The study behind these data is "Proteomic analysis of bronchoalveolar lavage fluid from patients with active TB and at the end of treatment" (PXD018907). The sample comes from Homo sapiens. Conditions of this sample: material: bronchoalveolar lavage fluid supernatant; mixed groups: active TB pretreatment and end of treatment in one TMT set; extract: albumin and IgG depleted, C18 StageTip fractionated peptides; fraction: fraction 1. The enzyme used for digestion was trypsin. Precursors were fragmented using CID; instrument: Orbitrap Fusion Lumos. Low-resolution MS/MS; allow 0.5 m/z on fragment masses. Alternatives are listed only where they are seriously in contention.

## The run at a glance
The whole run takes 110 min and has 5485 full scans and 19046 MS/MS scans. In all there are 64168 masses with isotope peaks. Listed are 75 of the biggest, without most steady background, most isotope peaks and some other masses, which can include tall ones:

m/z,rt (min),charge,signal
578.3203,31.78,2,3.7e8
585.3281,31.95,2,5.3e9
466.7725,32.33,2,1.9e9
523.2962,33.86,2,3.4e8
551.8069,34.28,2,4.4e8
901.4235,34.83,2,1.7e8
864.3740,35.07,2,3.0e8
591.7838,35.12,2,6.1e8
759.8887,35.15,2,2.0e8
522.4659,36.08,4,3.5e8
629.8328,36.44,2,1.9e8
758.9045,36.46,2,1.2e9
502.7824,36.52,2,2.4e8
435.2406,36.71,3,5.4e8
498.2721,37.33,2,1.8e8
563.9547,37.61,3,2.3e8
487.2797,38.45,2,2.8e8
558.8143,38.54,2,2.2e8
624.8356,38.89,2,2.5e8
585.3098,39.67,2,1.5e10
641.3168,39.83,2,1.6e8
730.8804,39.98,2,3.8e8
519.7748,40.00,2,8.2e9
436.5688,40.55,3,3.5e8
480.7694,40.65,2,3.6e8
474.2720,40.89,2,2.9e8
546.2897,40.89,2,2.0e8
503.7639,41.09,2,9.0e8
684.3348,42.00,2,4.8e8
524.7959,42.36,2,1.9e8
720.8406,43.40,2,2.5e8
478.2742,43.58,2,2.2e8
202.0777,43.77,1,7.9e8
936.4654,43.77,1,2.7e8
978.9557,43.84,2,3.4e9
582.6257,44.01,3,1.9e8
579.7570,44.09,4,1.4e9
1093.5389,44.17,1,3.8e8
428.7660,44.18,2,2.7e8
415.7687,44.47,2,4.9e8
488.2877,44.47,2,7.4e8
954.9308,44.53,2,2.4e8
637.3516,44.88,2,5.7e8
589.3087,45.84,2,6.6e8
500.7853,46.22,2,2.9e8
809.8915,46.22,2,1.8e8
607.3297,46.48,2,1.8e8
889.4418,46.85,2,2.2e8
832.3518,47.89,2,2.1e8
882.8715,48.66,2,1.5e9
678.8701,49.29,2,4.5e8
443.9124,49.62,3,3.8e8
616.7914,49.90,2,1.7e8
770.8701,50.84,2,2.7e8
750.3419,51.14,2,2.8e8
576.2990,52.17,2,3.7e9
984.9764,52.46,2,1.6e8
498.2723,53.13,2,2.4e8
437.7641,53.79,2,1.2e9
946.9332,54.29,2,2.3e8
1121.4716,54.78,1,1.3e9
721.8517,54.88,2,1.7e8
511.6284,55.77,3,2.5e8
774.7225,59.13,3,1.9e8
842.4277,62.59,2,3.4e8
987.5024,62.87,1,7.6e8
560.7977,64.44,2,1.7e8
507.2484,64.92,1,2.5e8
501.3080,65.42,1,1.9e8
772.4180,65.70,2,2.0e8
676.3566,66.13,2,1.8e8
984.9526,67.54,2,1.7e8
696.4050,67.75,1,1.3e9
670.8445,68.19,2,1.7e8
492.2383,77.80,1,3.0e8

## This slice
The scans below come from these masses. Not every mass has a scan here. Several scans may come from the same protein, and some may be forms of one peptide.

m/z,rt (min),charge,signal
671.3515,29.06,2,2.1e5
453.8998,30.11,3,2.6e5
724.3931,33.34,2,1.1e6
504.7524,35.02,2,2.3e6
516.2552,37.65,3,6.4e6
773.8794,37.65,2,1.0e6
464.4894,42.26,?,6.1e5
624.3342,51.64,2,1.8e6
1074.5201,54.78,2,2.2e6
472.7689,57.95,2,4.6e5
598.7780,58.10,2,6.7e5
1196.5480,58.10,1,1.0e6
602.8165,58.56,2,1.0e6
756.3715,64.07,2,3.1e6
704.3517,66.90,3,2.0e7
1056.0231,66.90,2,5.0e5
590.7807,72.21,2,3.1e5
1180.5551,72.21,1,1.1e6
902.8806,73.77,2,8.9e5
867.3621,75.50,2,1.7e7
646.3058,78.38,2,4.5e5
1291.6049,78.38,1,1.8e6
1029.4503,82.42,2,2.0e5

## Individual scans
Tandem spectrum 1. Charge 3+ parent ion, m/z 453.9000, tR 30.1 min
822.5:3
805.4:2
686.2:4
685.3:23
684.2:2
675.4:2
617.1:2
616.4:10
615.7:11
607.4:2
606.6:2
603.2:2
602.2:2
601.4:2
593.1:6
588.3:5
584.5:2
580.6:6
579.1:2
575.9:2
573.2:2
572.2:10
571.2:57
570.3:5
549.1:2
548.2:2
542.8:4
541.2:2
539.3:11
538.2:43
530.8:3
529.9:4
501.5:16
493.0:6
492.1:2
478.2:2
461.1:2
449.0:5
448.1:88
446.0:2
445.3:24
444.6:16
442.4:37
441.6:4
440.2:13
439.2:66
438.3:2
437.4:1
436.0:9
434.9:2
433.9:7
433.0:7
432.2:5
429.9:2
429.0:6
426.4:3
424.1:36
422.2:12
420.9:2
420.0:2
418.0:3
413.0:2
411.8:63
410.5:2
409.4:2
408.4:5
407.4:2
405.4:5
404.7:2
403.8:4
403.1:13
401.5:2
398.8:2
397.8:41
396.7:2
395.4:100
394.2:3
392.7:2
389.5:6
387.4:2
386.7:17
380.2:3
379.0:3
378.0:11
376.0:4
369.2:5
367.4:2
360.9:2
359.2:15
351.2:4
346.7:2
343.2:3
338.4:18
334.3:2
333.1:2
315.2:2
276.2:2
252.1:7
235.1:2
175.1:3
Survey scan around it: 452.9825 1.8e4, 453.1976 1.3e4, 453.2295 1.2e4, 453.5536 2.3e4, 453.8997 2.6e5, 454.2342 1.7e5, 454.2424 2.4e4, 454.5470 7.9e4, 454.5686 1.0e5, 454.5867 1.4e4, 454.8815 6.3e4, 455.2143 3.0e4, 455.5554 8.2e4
Peak identities: 175.1 [y1 +R], 276.2 [y2 +T], 439.2 [y3 +Y], 538.2 [y4 +V], 338.4 [y5^2 +H], 395.4 [y6^2 +N], 501.5 [y8^2 +PD], 359.2 [b1 +(+229.16)-E], 571.2 [b3 +PD], 685.3 [b4 +N], 411.8 [b5^2 +H], 422.2 [y3-NH3], 386.7 [y6-NH3^2 or y6-H2O^2], 403.1 [b5-NH3^2 or b5-H2O^2], 448.1 [prec-H2O^3], 440.2 [y3 isotope], 539.3 [y4 isotope], 572.2 [b3 isotope], 686.2 [b4 isotope]
Call: (+229.16)-EPDNHVYTR
Probability correct: 99%
Next best: none

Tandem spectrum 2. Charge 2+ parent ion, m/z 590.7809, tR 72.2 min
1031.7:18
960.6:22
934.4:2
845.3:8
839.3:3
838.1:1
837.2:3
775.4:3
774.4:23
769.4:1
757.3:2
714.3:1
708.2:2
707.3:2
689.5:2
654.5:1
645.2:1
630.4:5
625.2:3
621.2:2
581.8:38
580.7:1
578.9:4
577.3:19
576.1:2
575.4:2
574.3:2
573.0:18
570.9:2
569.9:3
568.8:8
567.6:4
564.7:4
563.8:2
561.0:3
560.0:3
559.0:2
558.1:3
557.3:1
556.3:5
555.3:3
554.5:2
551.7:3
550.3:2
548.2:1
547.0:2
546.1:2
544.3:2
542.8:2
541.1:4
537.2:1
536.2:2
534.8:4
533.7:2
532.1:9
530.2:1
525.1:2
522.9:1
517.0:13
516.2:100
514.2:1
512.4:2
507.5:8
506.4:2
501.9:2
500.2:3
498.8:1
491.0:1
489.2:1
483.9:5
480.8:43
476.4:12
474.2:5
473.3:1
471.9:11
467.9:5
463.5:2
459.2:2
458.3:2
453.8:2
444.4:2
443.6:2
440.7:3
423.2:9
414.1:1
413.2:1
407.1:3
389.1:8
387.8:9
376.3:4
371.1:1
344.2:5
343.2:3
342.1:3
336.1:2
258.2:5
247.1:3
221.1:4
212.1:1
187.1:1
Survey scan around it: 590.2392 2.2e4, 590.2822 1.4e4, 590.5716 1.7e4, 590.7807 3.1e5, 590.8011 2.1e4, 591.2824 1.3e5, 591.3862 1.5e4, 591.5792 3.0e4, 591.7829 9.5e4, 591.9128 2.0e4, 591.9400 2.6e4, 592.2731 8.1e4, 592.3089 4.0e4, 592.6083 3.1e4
Peak identities: 221.1 [y2 +AM], 336.1 [y3 +D], 407.1 [y4 +A], 707.3 [y7 +NGE], 343.2 [b1 +(+229.16)-I], 474.2 [b2 +M], 774.4 [b5 +NGE], 845.3 [b6 +A], 960.6 [b7 +D], 1031.7 [b8 +A], 389.1 [y4-H2O], 581.8 [prec-H2O^2], 775.4 [b5 isotope]
Call: (+229.16)-IMNGEADAM
Probability correct: 99%
Next best: none

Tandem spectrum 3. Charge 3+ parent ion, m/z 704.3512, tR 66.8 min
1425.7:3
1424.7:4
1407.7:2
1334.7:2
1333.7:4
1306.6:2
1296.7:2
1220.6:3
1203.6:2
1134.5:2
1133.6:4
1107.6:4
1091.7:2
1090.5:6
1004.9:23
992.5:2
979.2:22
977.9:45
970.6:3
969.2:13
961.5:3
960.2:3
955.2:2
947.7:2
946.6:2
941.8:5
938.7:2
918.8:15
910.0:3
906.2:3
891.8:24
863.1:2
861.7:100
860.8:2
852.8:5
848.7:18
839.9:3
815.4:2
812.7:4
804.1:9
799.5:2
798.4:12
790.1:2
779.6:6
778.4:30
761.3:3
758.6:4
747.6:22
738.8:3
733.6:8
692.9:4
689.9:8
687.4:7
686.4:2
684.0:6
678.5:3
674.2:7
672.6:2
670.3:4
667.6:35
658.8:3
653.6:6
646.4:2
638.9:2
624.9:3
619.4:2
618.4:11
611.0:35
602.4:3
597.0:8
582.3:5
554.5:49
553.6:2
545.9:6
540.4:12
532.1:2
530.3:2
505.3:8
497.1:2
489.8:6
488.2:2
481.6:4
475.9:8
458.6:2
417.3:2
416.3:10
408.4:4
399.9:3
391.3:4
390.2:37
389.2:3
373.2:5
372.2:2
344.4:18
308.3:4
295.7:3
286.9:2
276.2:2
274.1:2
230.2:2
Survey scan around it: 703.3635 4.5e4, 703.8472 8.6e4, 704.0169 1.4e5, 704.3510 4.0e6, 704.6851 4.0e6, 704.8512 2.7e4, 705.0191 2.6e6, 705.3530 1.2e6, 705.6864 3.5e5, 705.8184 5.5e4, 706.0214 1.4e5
Peak identities: 276.2 [y2 +TR], 390.2 [y3 +N], 505.3 [y4 +D], 618.4 [y5 +L], 778.4 [y6 +C(+57.02)], 1133.6 [y9 +ELL], 1296.7 [y10 +Y], 1424.7 [y11 +Q], 848.7 [y13^2 +RD], 416.3 [b2 +(+229.16)-AD], 687.4 [b4 +RD], 344.4 [b4^2], 815.4 [b5 +Q], 489.8 [b6^2 +Y], 1107.6 [b7 +E], 554.5 [b7^2], 1220.6 [b8 +L], 611.0 [b8^2], 1333.7 [b9 +L], 667.6 [b9^2], 747.6 [b10^2 +C(+57.02)], 804.1 [b11^2 +L], 861.7 [b12^2 +D], 918.8 [b13^2 +N], 969.2 [b14^2 +T], 373.2 [y3-NH3], 798.4 [b5-NH3], 961.5 [b6-NH3], 1090.5 [b7-NH3], 1203.6 [b8-NH3], 391.3 [y3 isotope], 417.3 [b2 isotope], 619.4 [y5 isotope], 779.6 [y6 isotope], 799.5 [b5-NH3 isotope], 1091.7 [b7-NH3 isotope], 1134.5 [y9 isotope], 1334.7 [b9 isotope], 1425.7 [y11 isotope]
Call: (+229.16)-ADRDQYELLC(+57.02)LDNTR
Probability correct: 99%
Next best: none

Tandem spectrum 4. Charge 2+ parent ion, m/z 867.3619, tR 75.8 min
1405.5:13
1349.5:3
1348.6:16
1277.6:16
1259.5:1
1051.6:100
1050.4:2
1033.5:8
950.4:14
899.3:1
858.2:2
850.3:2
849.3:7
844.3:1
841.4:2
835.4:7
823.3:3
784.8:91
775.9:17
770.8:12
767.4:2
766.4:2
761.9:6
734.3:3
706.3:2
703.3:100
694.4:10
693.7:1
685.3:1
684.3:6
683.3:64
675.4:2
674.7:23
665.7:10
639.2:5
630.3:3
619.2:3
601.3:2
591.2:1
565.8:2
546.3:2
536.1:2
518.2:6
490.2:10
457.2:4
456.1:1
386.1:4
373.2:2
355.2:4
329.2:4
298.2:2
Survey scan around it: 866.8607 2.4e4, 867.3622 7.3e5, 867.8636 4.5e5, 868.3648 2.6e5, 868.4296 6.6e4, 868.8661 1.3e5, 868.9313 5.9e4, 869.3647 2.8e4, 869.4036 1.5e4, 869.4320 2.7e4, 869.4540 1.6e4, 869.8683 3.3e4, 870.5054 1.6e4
Peak identities: 329.2 [y2 +YF], 386.1 [y3 +G], 457.2 [y4 +A], 683.3 [y6 +PE], 784.8 [y7 +T], 706.3 [b4], 835.4 [b5 +E], 950.4 [b6 +D], 1051.6 [b7 +T], 1277.6 [b9 +PE], 1348.6 [b10 +A], 1405.5 [b11 +G], 1033.5 [b7-H2O], 518.2 [a3], 684.3 [y6 isotope], 1349.5 [b10 isotope]
Call: (+229.16)-SDNC(+57.02)EDTPEAGYF
Probability correct: 99%
Next best: none

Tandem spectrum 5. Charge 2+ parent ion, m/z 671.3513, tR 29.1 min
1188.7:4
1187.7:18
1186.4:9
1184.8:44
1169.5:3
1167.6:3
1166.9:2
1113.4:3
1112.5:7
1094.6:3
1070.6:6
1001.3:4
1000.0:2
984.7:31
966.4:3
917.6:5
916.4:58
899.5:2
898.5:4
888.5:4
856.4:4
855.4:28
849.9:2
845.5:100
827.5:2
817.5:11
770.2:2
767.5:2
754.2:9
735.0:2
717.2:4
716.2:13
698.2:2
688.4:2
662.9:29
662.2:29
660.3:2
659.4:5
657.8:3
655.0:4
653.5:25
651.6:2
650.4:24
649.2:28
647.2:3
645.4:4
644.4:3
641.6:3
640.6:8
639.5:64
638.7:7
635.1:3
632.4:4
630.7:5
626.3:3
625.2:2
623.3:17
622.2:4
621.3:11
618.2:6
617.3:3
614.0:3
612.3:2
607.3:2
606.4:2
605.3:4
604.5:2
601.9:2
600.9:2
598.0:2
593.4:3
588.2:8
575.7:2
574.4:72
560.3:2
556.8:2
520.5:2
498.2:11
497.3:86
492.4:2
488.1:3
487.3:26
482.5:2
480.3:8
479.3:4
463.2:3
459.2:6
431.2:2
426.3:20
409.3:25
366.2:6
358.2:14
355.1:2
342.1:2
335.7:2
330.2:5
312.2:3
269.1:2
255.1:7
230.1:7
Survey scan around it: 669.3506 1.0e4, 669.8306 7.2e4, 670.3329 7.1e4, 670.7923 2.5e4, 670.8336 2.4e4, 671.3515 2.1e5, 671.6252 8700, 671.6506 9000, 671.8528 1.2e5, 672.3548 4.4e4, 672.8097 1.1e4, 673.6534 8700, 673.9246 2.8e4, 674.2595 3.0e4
Peak identities: 426.3 [y4], 497.3 [y5 +A], 626.3 [y6 +E], 754.2 [y7 +Q], 855.4 [y8 +T], 984.7 [y9 +E], 358.2 [b1 +(+229.16)-Q], 487.3 [b2 +E], 588.2 [b3 +T], 716.2 [b4 +Q], 845.5 [b5 +E], 916.4 [b6 +A], 1070.6 [b8 +PG], 1167.6 [b9 +P], 255.1 [y2-NH3], 312.2 [y3-NH3], 409.3 [y4-NH3], 480.3 [y5-NH3], 966.4 [y9-H2O], 698.2 [b4-H2O], 898.5 [b6-H2O], 330.2 [a1], 459.2 [a2], 560.3 [a3], 688.4 [a4], 662.2 [prec-H2O^2], 488.1 [b2 isotope], 498.2 [y5 isotope], 717.2 [b4 isotope], 856.4 [y8 isotope], 917.6 [b6 isotope]
Call: (+229.16)-QETQEAPGPR
Probability correct: 99%
Next best: none

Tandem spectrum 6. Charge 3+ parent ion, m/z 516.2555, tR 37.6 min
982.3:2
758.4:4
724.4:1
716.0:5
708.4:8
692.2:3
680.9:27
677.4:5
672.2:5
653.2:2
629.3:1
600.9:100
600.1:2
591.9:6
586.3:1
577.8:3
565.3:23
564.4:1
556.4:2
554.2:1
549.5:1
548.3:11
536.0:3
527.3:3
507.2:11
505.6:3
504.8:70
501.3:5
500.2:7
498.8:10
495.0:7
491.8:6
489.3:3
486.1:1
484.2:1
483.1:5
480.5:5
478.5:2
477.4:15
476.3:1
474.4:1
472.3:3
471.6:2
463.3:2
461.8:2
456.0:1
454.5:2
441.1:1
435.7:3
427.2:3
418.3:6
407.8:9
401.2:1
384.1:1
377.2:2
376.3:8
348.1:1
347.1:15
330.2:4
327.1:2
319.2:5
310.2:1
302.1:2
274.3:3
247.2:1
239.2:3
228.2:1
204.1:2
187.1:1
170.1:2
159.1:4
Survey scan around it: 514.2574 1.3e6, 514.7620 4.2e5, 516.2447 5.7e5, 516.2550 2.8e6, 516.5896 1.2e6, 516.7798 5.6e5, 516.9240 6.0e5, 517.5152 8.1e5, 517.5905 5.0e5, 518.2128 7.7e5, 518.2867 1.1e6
Peak identities: 376.3 [y1 +K(+229.16)], 477.4 [y2 +T], 239.2 [y2^2], 548.3 [y3 +A], 677.4 [y4 +E], 407.8 [y5^2 +H], 472.3 [y6^2 +E], 565.3 [y8^2 +VS], 600.9 [y9^2 +A], 680.9 [y10^2 +C(+57.02)], 347.1 [b2 +WC(+57.02)], 435.7 [b7^2], 536.0 [b9^2 +EA], 319.2 [a2], 507.2 [y7-NH3^2 or y7-H2O^2], 377.2 [y1 isotope], 478.5 [y2 isotope], 549.5 [y3 isotope]
Call: WC(+57.02)AVSEHEATK(+229.16)
Probability correct: 99%
Next best: none

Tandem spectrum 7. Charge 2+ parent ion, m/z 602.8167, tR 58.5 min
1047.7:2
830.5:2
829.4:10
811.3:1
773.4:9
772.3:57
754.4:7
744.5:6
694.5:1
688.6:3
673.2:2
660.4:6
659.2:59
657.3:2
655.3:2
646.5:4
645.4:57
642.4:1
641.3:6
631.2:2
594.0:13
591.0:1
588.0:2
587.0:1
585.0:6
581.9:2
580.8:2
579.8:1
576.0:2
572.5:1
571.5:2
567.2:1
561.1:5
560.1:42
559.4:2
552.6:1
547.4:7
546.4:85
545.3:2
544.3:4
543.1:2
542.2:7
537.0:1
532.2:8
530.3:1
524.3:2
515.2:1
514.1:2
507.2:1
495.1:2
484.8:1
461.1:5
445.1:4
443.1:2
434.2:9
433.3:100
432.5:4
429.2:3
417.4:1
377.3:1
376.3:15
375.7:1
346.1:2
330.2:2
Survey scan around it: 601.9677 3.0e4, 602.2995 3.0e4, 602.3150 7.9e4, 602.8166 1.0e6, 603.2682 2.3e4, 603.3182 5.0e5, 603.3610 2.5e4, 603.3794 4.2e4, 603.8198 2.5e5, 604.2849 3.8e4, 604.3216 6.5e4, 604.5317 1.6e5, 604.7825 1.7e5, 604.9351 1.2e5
Peak identities: 376.3 [y1 +K(+229.16)], 433.3 [y2 +G], 546.4 [y3 +I], 645.4 [y4 +V], 744.5 [y5 +V], 461.1 [b4], 560.1 [b5 +V], 659.2 [b6 +V], 772.3 [b7 +I], 829.4 [b8 +G], 542.2 [b5-H2O], 641.3 [b6-H2O], 754.4 [b7-H2O], 532.2 [a5], 631.2 [a6], 594.0 [prec-H2O^2], 377.3 [y1 isotope], 434.2 [y2 isotope], 543.1 [b5-H2O isotope], 547.4 [y3 isotope], 561.1 [b5 isotope], 642.4 [b6-H2O isotope], 646.5 [y4 isotope], 660.4 [b6 isotope], 773.4 [b7 isotope], 830.5 [b8 isotope]
Call: DDDDVVIGK(+229.16)
Probability correct: 99%
Next best: none

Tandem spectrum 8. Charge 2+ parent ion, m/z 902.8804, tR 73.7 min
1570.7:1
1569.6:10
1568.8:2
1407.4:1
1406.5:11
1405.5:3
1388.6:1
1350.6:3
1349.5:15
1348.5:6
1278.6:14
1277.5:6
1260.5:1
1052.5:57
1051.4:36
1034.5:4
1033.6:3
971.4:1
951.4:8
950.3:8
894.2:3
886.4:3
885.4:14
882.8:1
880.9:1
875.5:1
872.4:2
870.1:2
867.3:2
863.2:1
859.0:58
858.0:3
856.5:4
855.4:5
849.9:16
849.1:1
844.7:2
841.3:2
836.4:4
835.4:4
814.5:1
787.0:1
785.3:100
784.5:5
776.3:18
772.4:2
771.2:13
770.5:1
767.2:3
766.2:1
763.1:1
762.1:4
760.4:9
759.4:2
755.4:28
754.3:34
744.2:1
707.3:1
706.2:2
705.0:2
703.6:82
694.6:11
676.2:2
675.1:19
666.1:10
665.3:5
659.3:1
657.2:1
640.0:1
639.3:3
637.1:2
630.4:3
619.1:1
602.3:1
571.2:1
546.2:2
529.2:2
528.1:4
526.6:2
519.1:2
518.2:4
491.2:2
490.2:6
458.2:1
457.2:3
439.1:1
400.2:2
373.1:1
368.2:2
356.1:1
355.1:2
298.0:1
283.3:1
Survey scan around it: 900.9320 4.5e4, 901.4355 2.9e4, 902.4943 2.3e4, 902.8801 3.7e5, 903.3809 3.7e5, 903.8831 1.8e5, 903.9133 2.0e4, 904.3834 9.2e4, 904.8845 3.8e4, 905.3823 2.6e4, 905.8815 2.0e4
Against scan 4, the neutral mass is about 71.04 Da heavier. Recurring here: scan 4's b4, b5, b6, b7, b9, b10 and b11. Moved by the same mass: scan 4's y2 to 400.2 (y3 here), y3 to 457.2 (y4 here), y6 to 754.3 (y7 here), y7 to 855.4 (y8 here).
Peak identities: 400.2 [y3 +YFA], 457.2 [y4 +G], 754.3 [y7 +PEA], 855.4 [y8 +T], 546.2 [b3 +(+229.16)-SDN], 706.2 [b4 +C(+57.02)], 835.4 [b5 +E], 950.3 [b6 +D], 1051.4 [b7 +T], 1277.5 [b9 +PE], 1348.5 [b10 +A], 1405.5 [b11 +G], 1568.8 [b12 +Y], 639.3 [y6-H2O], 518.2 [a3], 707.3 [b4 isotope]
Call: (+229.16)-SDNC(+57.02)EDTPEAGYFA
Probability correct: 90%
Next best: none

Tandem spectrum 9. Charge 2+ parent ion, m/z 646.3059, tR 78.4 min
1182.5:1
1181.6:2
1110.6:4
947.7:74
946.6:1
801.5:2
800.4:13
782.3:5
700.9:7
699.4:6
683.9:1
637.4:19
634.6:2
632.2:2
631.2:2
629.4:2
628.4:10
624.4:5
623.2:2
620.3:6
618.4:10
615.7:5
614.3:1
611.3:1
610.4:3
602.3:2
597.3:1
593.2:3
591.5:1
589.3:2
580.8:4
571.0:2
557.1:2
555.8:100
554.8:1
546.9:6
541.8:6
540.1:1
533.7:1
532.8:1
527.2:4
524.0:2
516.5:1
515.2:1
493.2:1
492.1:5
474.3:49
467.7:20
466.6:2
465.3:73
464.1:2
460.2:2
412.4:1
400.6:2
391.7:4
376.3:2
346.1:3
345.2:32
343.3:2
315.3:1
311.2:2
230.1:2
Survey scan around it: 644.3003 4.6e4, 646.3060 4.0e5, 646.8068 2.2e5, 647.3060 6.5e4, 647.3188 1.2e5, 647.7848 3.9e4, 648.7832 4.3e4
Peak identities: 345.2 [y2 +YY], 492.1 [y3 +F], 593.2 [y4 +T], 474.3 [b2 +(+229.16)-ED], 699.4 [b4 +PQ], 800.4 [b5 +T], 947.7 [b6 +F], 1110.6 [b7 +Y], 782.3 [b5-H2O], 637.4 [prec-H2O^2], 493.2 [y3 isotope]
Call: (+229.16)-EDPQTFYY
Probability correct: 99%
Next best: none

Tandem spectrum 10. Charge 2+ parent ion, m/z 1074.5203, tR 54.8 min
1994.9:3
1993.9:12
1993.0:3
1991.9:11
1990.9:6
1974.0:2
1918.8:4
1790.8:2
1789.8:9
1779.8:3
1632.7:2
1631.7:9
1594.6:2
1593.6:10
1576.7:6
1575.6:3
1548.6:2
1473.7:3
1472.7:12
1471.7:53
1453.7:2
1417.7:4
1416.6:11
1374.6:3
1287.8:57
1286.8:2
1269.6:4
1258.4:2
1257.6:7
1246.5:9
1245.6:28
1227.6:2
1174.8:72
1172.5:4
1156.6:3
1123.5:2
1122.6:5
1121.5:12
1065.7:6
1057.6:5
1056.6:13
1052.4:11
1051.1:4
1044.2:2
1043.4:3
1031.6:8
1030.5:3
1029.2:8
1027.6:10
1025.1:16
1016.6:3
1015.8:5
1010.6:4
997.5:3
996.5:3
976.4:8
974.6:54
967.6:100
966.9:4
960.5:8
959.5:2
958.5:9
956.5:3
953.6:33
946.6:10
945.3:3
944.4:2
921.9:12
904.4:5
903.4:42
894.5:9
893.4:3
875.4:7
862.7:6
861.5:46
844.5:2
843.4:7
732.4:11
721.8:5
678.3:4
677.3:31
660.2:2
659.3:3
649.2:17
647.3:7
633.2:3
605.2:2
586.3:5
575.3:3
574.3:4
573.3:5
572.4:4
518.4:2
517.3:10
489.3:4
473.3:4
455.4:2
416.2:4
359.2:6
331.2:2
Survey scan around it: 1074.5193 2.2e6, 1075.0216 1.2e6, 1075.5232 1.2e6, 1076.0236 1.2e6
Peak identities: 572.4 [y3 +K(+229.16)PV], 732.4 [y4 +C(+57.02)], 861.5 [y5 +E], 976.4 [y6 +D], 1174.8 [y8 +PT], 1245.6 [y9 +A], 1374.6 [y10 +E], 1471.7 [y11 +P], 1631.7 [y12 +C(+57.02)], 1789.8 [y14 +GT], 359.2 [b1 +(+229.16)-E], 416.2 [b2 +G], 517.3 [b3 +T], 677.3 [b4 +C(+57.02)], 903.4 [b6 +PE], 974.6 [b7 +A], 1172.5 [b9 +PT], 1416.6 [b11 +DE], 1576.7 [b12 +C(+57.02)], 967.6 [b13^2 +K(+229.16)], 843.4 [y5-H2O], 958.5 [y6-H2O], 1156.6 [y8-H2O], 1227.6 [y9-H2O], 1453.7 [y11-H2O], 659.3 [b4-H2O], 956.5 [b7-H2O], 1269.6 [b10-H2O], 331.2 [a1], 489.3 [a3], 649.2 [a4], 875.4 [a6], 1065.7 [prec-H2O^2], 518.4 [b3 isotope], 678.3 [b4 isotope], 904.4 [b6 isotope], 1246.5 [y9 isotope], 1417.7 [b11 isotope], 1472.7 [y11 isotope], 1632.7 [y12 isotope], 1790.8 [y14 isotope]
Call: (+229.16)-EGTC(+57.02)PEAPTDEC(+57.02)K(+229.16)PV
Probability correct: 99%
Next best: none

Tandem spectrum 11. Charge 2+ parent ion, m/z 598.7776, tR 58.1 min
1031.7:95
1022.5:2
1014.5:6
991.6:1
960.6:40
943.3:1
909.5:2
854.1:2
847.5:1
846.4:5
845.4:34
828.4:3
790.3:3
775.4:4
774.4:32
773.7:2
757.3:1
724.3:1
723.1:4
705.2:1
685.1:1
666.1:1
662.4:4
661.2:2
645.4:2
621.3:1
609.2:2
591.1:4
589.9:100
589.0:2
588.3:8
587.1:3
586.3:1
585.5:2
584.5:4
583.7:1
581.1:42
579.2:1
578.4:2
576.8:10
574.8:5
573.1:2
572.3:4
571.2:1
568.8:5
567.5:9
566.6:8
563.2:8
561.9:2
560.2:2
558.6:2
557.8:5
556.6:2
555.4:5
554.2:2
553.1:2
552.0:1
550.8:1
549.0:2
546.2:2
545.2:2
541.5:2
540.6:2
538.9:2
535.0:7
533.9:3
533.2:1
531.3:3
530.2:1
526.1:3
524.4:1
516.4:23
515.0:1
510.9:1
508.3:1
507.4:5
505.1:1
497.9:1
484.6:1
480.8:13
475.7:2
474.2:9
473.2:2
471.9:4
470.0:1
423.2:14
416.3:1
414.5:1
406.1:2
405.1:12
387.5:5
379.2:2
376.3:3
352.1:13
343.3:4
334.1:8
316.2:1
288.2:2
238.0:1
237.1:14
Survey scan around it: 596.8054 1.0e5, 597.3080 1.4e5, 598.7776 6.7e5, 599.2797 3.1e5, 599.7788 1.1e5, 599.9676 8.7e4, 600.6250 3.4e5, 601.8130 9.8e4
Relative to scan 2, this peptide measures about 15.99 Da heavier. The peaks in common include scan 2's b1, b2, b5, b6, b7 and b8. Shifted by that mass: that scan's y2 to 237.1, y3 to 352.1, y4 to 423.2.
Peak identities: 237.1 [y2 +AM(+15.99)], 352.1 [y3 +D], 423.2 [y4 +A], 609.2 [y6 +GE], 343.3 [b1 +(+229.16)-I], 474.2 [b2 +M], 588.3 [b3 +N], 774.4 [b5 +GE], 845.4 [b6 +A], 960.6 [b7 +D], 1031.7 [b8 +A], 334.1 [y3-H2O], 405.1 [y4-H2O], 591.1 [y6-H2O], 828.4 [b6-NH3], 1014.5 [b8-NH3], 589.9 [prec-H2O^2], 406.1 [y4-H2O isotope], 775.4 [b5 isotope], 846.4 [b6 isotope]
Call: (+229.16)-IMNGEADAM(+15.99)
Probability correct: 99%
Next best: none

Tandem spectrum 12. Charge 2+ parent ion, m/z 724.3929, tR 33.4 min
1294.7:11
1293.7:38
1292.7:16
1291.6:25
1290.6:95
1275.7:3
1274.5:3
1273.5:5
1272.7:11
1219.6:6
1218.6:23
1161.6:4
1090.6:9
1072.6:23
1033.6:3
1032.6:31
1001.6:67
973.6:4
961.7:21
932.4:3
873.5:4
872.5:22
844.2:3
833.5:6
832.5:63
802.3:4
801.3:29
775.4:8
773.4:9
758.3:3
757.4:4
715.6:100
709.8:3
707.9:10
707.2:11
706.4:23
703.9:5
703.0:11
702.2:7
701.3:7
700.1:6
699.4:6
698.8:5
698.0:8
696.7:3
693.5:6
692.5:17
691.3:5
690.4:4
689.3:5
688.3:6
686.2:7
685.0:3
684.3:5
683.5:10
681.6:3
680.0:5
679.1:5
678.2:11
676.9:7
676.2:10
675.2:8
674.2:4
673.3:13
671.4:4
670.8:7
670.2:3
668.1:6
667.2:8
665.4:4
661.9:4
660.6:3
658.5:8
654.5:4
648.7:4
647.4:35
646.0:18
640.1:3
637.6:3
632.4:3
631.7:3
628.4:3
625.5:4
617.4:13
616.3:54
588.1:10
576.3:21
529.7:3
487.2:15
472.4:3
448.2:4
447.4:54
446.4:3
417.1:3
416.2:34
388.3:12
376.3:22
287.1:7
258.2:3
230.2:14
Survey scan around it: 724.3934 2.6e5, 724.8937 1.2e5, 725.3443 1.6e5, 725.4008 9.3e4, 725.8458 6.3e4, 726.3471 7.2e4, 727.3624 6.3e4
Peak identities: 376.3 [y1 +K(+229.16)], 447.4 [y2 +A], 576.3 [y3 +E], 647.4 [y4 +A], 775.4 [y5 +Q], 832.5 [y6 +G], 961.7 [y7 +E], 1032.6 [y8 +A], 1161.6 [y9 +E], 416.2 [b2 +(+229.16)-GE], 487.2 [b3 +A], 616.3 [b4 +E], 673.3 [b5 +G], 801.3 [b6 +Q], 872.5 [b7 +A], 1001.6 [b8 +E], 1072.6 [b9 +A], 757.4 [y5-H2O], 773.4 [a6], 388.3 [a2 or y5^2], 715.6 [prec-H2O^2], 417.1 [b2 isotope], 617.4 [b4 isotope], 674.2 [b5 isotope], 802.3 [b6 isotope], 833.5 [y6 isotope], 873.5 [b7 isotope], 1033.6 [y8 isotope]
Call: (+229.16)-GEAEGQAEAK(+229.16)
Probability correct: 99%
Next best: none

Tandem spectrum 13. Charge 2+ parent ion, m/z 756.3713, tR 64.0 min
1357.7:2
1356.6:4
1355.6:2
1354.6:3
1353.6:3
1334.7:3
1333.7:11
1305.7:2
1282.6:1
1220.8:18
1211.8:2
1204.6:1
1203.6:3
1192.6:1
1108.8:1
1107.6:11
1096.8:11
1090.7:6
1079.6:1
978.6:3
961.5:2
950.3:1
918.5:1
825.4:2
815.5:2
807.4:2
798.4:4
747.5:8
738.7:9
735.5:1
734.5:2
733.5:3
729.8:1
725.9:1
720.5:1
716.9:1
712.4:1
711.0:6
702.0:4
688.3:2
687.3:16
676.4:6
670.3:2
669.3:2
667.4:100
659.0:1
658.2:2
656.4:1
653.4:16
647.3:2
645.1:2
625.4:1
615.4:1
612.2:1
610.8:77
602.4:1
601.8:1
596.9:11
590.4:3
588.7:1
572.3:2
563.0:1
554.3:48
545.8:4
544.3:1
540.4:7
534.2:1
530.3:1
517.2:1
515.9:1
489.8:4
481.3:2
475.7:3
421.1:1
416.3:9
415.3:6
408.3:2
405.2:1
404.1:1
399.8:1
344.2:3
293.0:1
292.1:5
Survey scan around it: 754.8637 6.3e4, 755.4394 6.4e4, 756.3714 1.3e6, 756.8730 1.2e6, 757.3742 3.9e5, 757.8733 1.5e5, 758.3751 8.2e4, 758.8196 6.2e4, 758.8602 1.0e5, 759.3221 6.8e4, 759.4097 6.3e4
Compared with scan 3, the neutral mass is about 599.30 Da lighter. Shared peaks include scan 3's b2, b4, b5, b6^2, b7, b8^2, b9 and b9^2. Moved by the same mass: that scan's y11 to 825.4 (y6 here).
Peak identities: 292.1 [y2 +LC(+57.02)], 825.4 [y6], 416.3 [b2 +(+229.16)-AD], 687.3 [b4 +RD], 815.5 [b5 +Q], 978.6 [b6 +Y], 489.8 [b6^2], 1107.6 [b7 +E], 610.8 [b8^2 +L], 1333.7 [b9 +L], 667.4 [b9^2], 670.3 [b4-NH3], 798.4 [b5-NH3], 1203.6 [b8-NH3], 554.3 [b3-H2O or b7^2], 747.5 [prec-H2O^2], 688.3 [b4 isotope], 1108.8 [b7 isotope], 1204.6 [b8-NH3 isotope], 1334.7 [b9 isotope]
Call: (+229.16)-ADRDQYELLC(+57.02)
Probability correct: 99%
Next best: none

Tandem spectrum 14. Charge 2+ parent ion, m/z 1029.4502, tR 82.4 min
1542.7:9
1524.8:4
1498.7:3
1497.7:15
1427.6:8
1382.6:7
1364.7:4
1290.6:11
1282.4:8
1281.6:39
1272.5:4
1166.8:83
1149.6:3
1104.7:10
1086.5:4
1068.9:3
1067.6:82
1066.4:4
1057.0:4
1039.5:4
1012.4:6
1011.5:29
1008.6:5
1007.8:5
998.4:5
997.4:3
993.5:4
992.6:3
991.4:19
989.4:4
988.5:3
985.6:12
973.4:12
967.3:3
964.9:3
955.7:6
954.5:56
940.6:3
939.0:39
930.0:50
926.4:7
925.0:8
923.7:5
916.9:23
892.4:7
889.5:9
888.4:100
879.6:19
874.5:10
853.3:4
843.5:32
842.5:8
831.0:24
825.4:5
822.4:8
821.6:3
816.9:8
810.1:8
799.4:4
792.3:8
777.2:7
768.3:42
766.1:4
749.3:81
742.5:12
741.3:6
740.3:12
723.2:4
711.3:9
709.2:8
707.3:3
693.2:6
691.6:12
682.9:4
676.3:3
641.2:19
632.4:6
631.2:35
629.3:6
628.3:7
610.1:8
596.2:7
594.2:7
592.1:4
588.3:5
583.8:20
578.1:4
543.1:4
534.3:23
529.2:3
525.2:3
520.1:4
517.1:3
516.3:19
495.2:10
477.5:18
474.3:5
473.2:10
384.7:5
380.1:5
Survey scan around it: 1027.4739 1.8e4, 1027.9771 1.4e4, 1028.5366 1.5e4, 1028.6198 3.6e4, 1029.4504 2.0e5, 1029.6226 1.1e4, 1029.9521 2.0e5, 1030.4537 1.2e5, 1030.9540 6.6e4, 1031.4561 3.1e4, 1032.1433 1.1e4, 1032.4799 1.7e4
Peak identities: 676.3 [y5], 777.2 [y6 +T], 892.4 [y7 +D], 991.4 [y8 +V], 1104.7 [y9 +I], 1290.6 [y10 +W], 1427.6 [y11 +H], 1542.7 [y12 +D], 516.3 [b3 +(+229.16)-GND], 631.2 [b4 +D], 768.3 [b5 +H], 954.5 [b6 +W], 1067.6 [b7 +I], 534.3 [b7^2], 1166.8 [b8 +V], 583.8 [b8^2], 1281.6 [b9 +D], 1382.6 [b10 +T], 1497.7 [b11 +D], 749.3 [b11^2], 831.0 [b12^2 +Y], 888.4 [b13^2 +D], 939.0 [b14^2 +T], 973.4 [y8-H2O], 1086.5 [y9-H2O], 1272.5 [y10-H2O], 1149.6 [b8-NH3], 1364.7 [b10-H2O], 740.3 [a5], 926.4 [a6], 1039.5 [a7], 632.4 [b4 isotope], 992.6 [y8 isotope], 1498.7 [b11 isotope]
Call: (+229.16)-GNDDHWIVDTDYDTY
Probability correct: 99%
Next best: none

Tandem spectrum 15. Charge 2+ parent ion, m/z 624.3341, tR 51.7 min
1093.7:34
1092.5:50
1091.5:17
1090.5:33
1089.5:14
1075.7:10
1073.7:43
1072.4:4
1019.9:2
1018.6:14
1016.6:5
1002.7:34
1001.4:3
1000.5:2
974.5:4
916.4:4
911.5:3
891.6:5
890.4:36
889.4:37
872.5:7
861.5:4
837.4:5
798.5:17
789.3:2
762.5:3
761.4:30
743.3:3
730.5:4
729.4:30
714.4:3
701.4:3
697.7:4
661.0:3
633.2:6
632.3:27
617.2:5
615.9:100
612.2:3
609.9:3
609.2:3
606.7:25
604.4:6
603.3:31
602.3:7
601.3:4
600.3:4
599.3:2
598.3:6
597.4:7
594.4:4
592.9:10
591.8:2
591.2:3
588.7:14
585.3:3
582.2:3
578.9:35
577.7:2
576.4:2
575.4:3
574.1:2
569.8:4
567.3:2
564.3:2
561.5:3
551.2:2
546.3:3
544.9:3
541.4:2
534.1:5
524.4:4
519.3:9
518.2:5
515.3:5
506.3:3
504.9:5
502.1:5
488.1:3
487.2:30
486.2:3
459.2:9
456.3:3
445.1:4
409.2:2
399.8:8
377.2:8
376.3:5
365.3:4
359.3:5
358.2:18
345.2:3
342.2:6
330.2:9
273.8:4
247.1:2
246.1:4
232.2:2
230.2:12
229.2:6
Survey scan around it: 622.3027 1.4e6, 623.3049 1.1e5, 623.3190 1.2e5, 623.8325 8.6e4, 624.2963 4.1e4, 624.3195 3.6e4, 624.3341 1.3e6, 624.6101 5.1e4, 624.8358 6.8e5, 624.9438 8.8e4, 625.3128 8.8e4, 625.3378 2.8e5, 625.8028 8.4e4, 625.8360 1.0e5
Peak identities: 246.1 [y2 +AR], 519.3 [y4 +C(+57.02)L], 632.3 [y5 +L], 761.4 [y6 +E], 890.4 [y7 +E], 358.2 [b1 +(+229.16)-Q], 487.2 [b2 +E], 729.4 [b4 +EL], 889.4 [b5 +C(+57.02)], 342.2 [y3-NH3], 330.2 [a1], 459.2 [a2], 488.1 [b2 isotope], 633.2 [y5 isotope], 730.5 [b4 isotope], 762.5 [y6 isotope], 891.6 [y7 isotope]
Call: (+229.16)-QEELC(+57.02)LAR
Probability correct: 99%
Next best: none

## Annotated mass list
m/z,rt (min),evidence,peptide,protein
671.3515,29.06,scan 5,(+229.16)-QETQEAPGPR,CGREF1
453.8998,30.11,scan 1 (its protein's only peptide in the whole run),(+229.16)-EPDNHVYTR,GGT1 (or a close relative) (rests on one peptide)
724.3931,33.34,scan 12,(+229.16)-GEAEGQAEAK(+229.16),CGREF1
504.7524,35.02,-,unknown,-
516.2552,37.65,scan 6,WC(+57.02)AVSEHEATK(+229.16),TF
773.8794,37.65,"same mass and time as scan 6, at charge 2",WC(+57.02)AVSEHEATK(+229.16),TF
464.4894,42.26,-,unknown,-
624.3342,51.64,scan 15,(+229.16)-QEELC(+57.02)LAR,RBP4
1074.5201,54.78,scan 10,(+229.16)-EGTC(+57.02)PEAPTDEC(+57.02)K(+229.16)PV,TF
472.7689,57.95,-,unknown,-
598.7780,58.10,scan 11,(+229.16)-IMNGEADAM(+15.99),TF
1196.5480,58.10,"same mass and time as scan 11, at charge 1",(+229.16)-IMNGEADAM(+15.99),TF
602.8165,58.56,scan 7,DDDDVVIGK(+229.16),ARPC2
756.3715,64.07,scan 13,(+229.16)-ADRDQYELLC(+57.02),TF
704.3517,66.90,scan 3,(+229.16)-ADRDQYELLC(+57.02)LDNTR,TF
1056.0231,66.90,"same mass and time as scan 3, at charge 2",(+229.16)-ADRDQYELLC(+57.02)LDNTR,TF
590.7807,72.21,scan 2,(+229.16)-IMNGEADAM,TF
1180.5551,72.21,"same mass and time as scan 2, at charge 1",(+229.16)-IMNGEADAM,TF
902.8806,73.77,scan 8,(+229.16)-SDNC(+57.02)EDTPEAGYFA,TF
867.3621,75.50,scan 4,(+229.16)-SDNC(+57.02)EDTPEAGYF,TF
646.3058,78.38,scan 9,(+229.16)-EDPQTFYY,TF
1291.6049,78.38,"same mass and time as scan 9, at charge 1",(+229.16)-EDPQTFYY,TF
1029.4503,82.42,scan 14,(+229.16)-GNDDHWIVDTDYDTY,RBP4

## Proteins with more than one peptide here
- Scans 2, 3, 4, 6, 8, 9, 10, 11 and 13: 8 peptides of Serotransferrin (TF, P02787). These scans cover residues 27-37, 108-115, 237-251, 347-361, 400-408 and 434-447 of its 698 residues.
- Scans 5 and 12: 2 peptides of Cell growth regulator with EF hand domain protein 1 (CGREF1, Q99674). These scans cover residues 179-188 and 223-232 of its 318 residues.
- Scans 14 and 15: 2 peptides of Retinol-binding protein 4 (RBP4, P02753). These scans cover residues 118-132 and 174-181 of its 201 residues.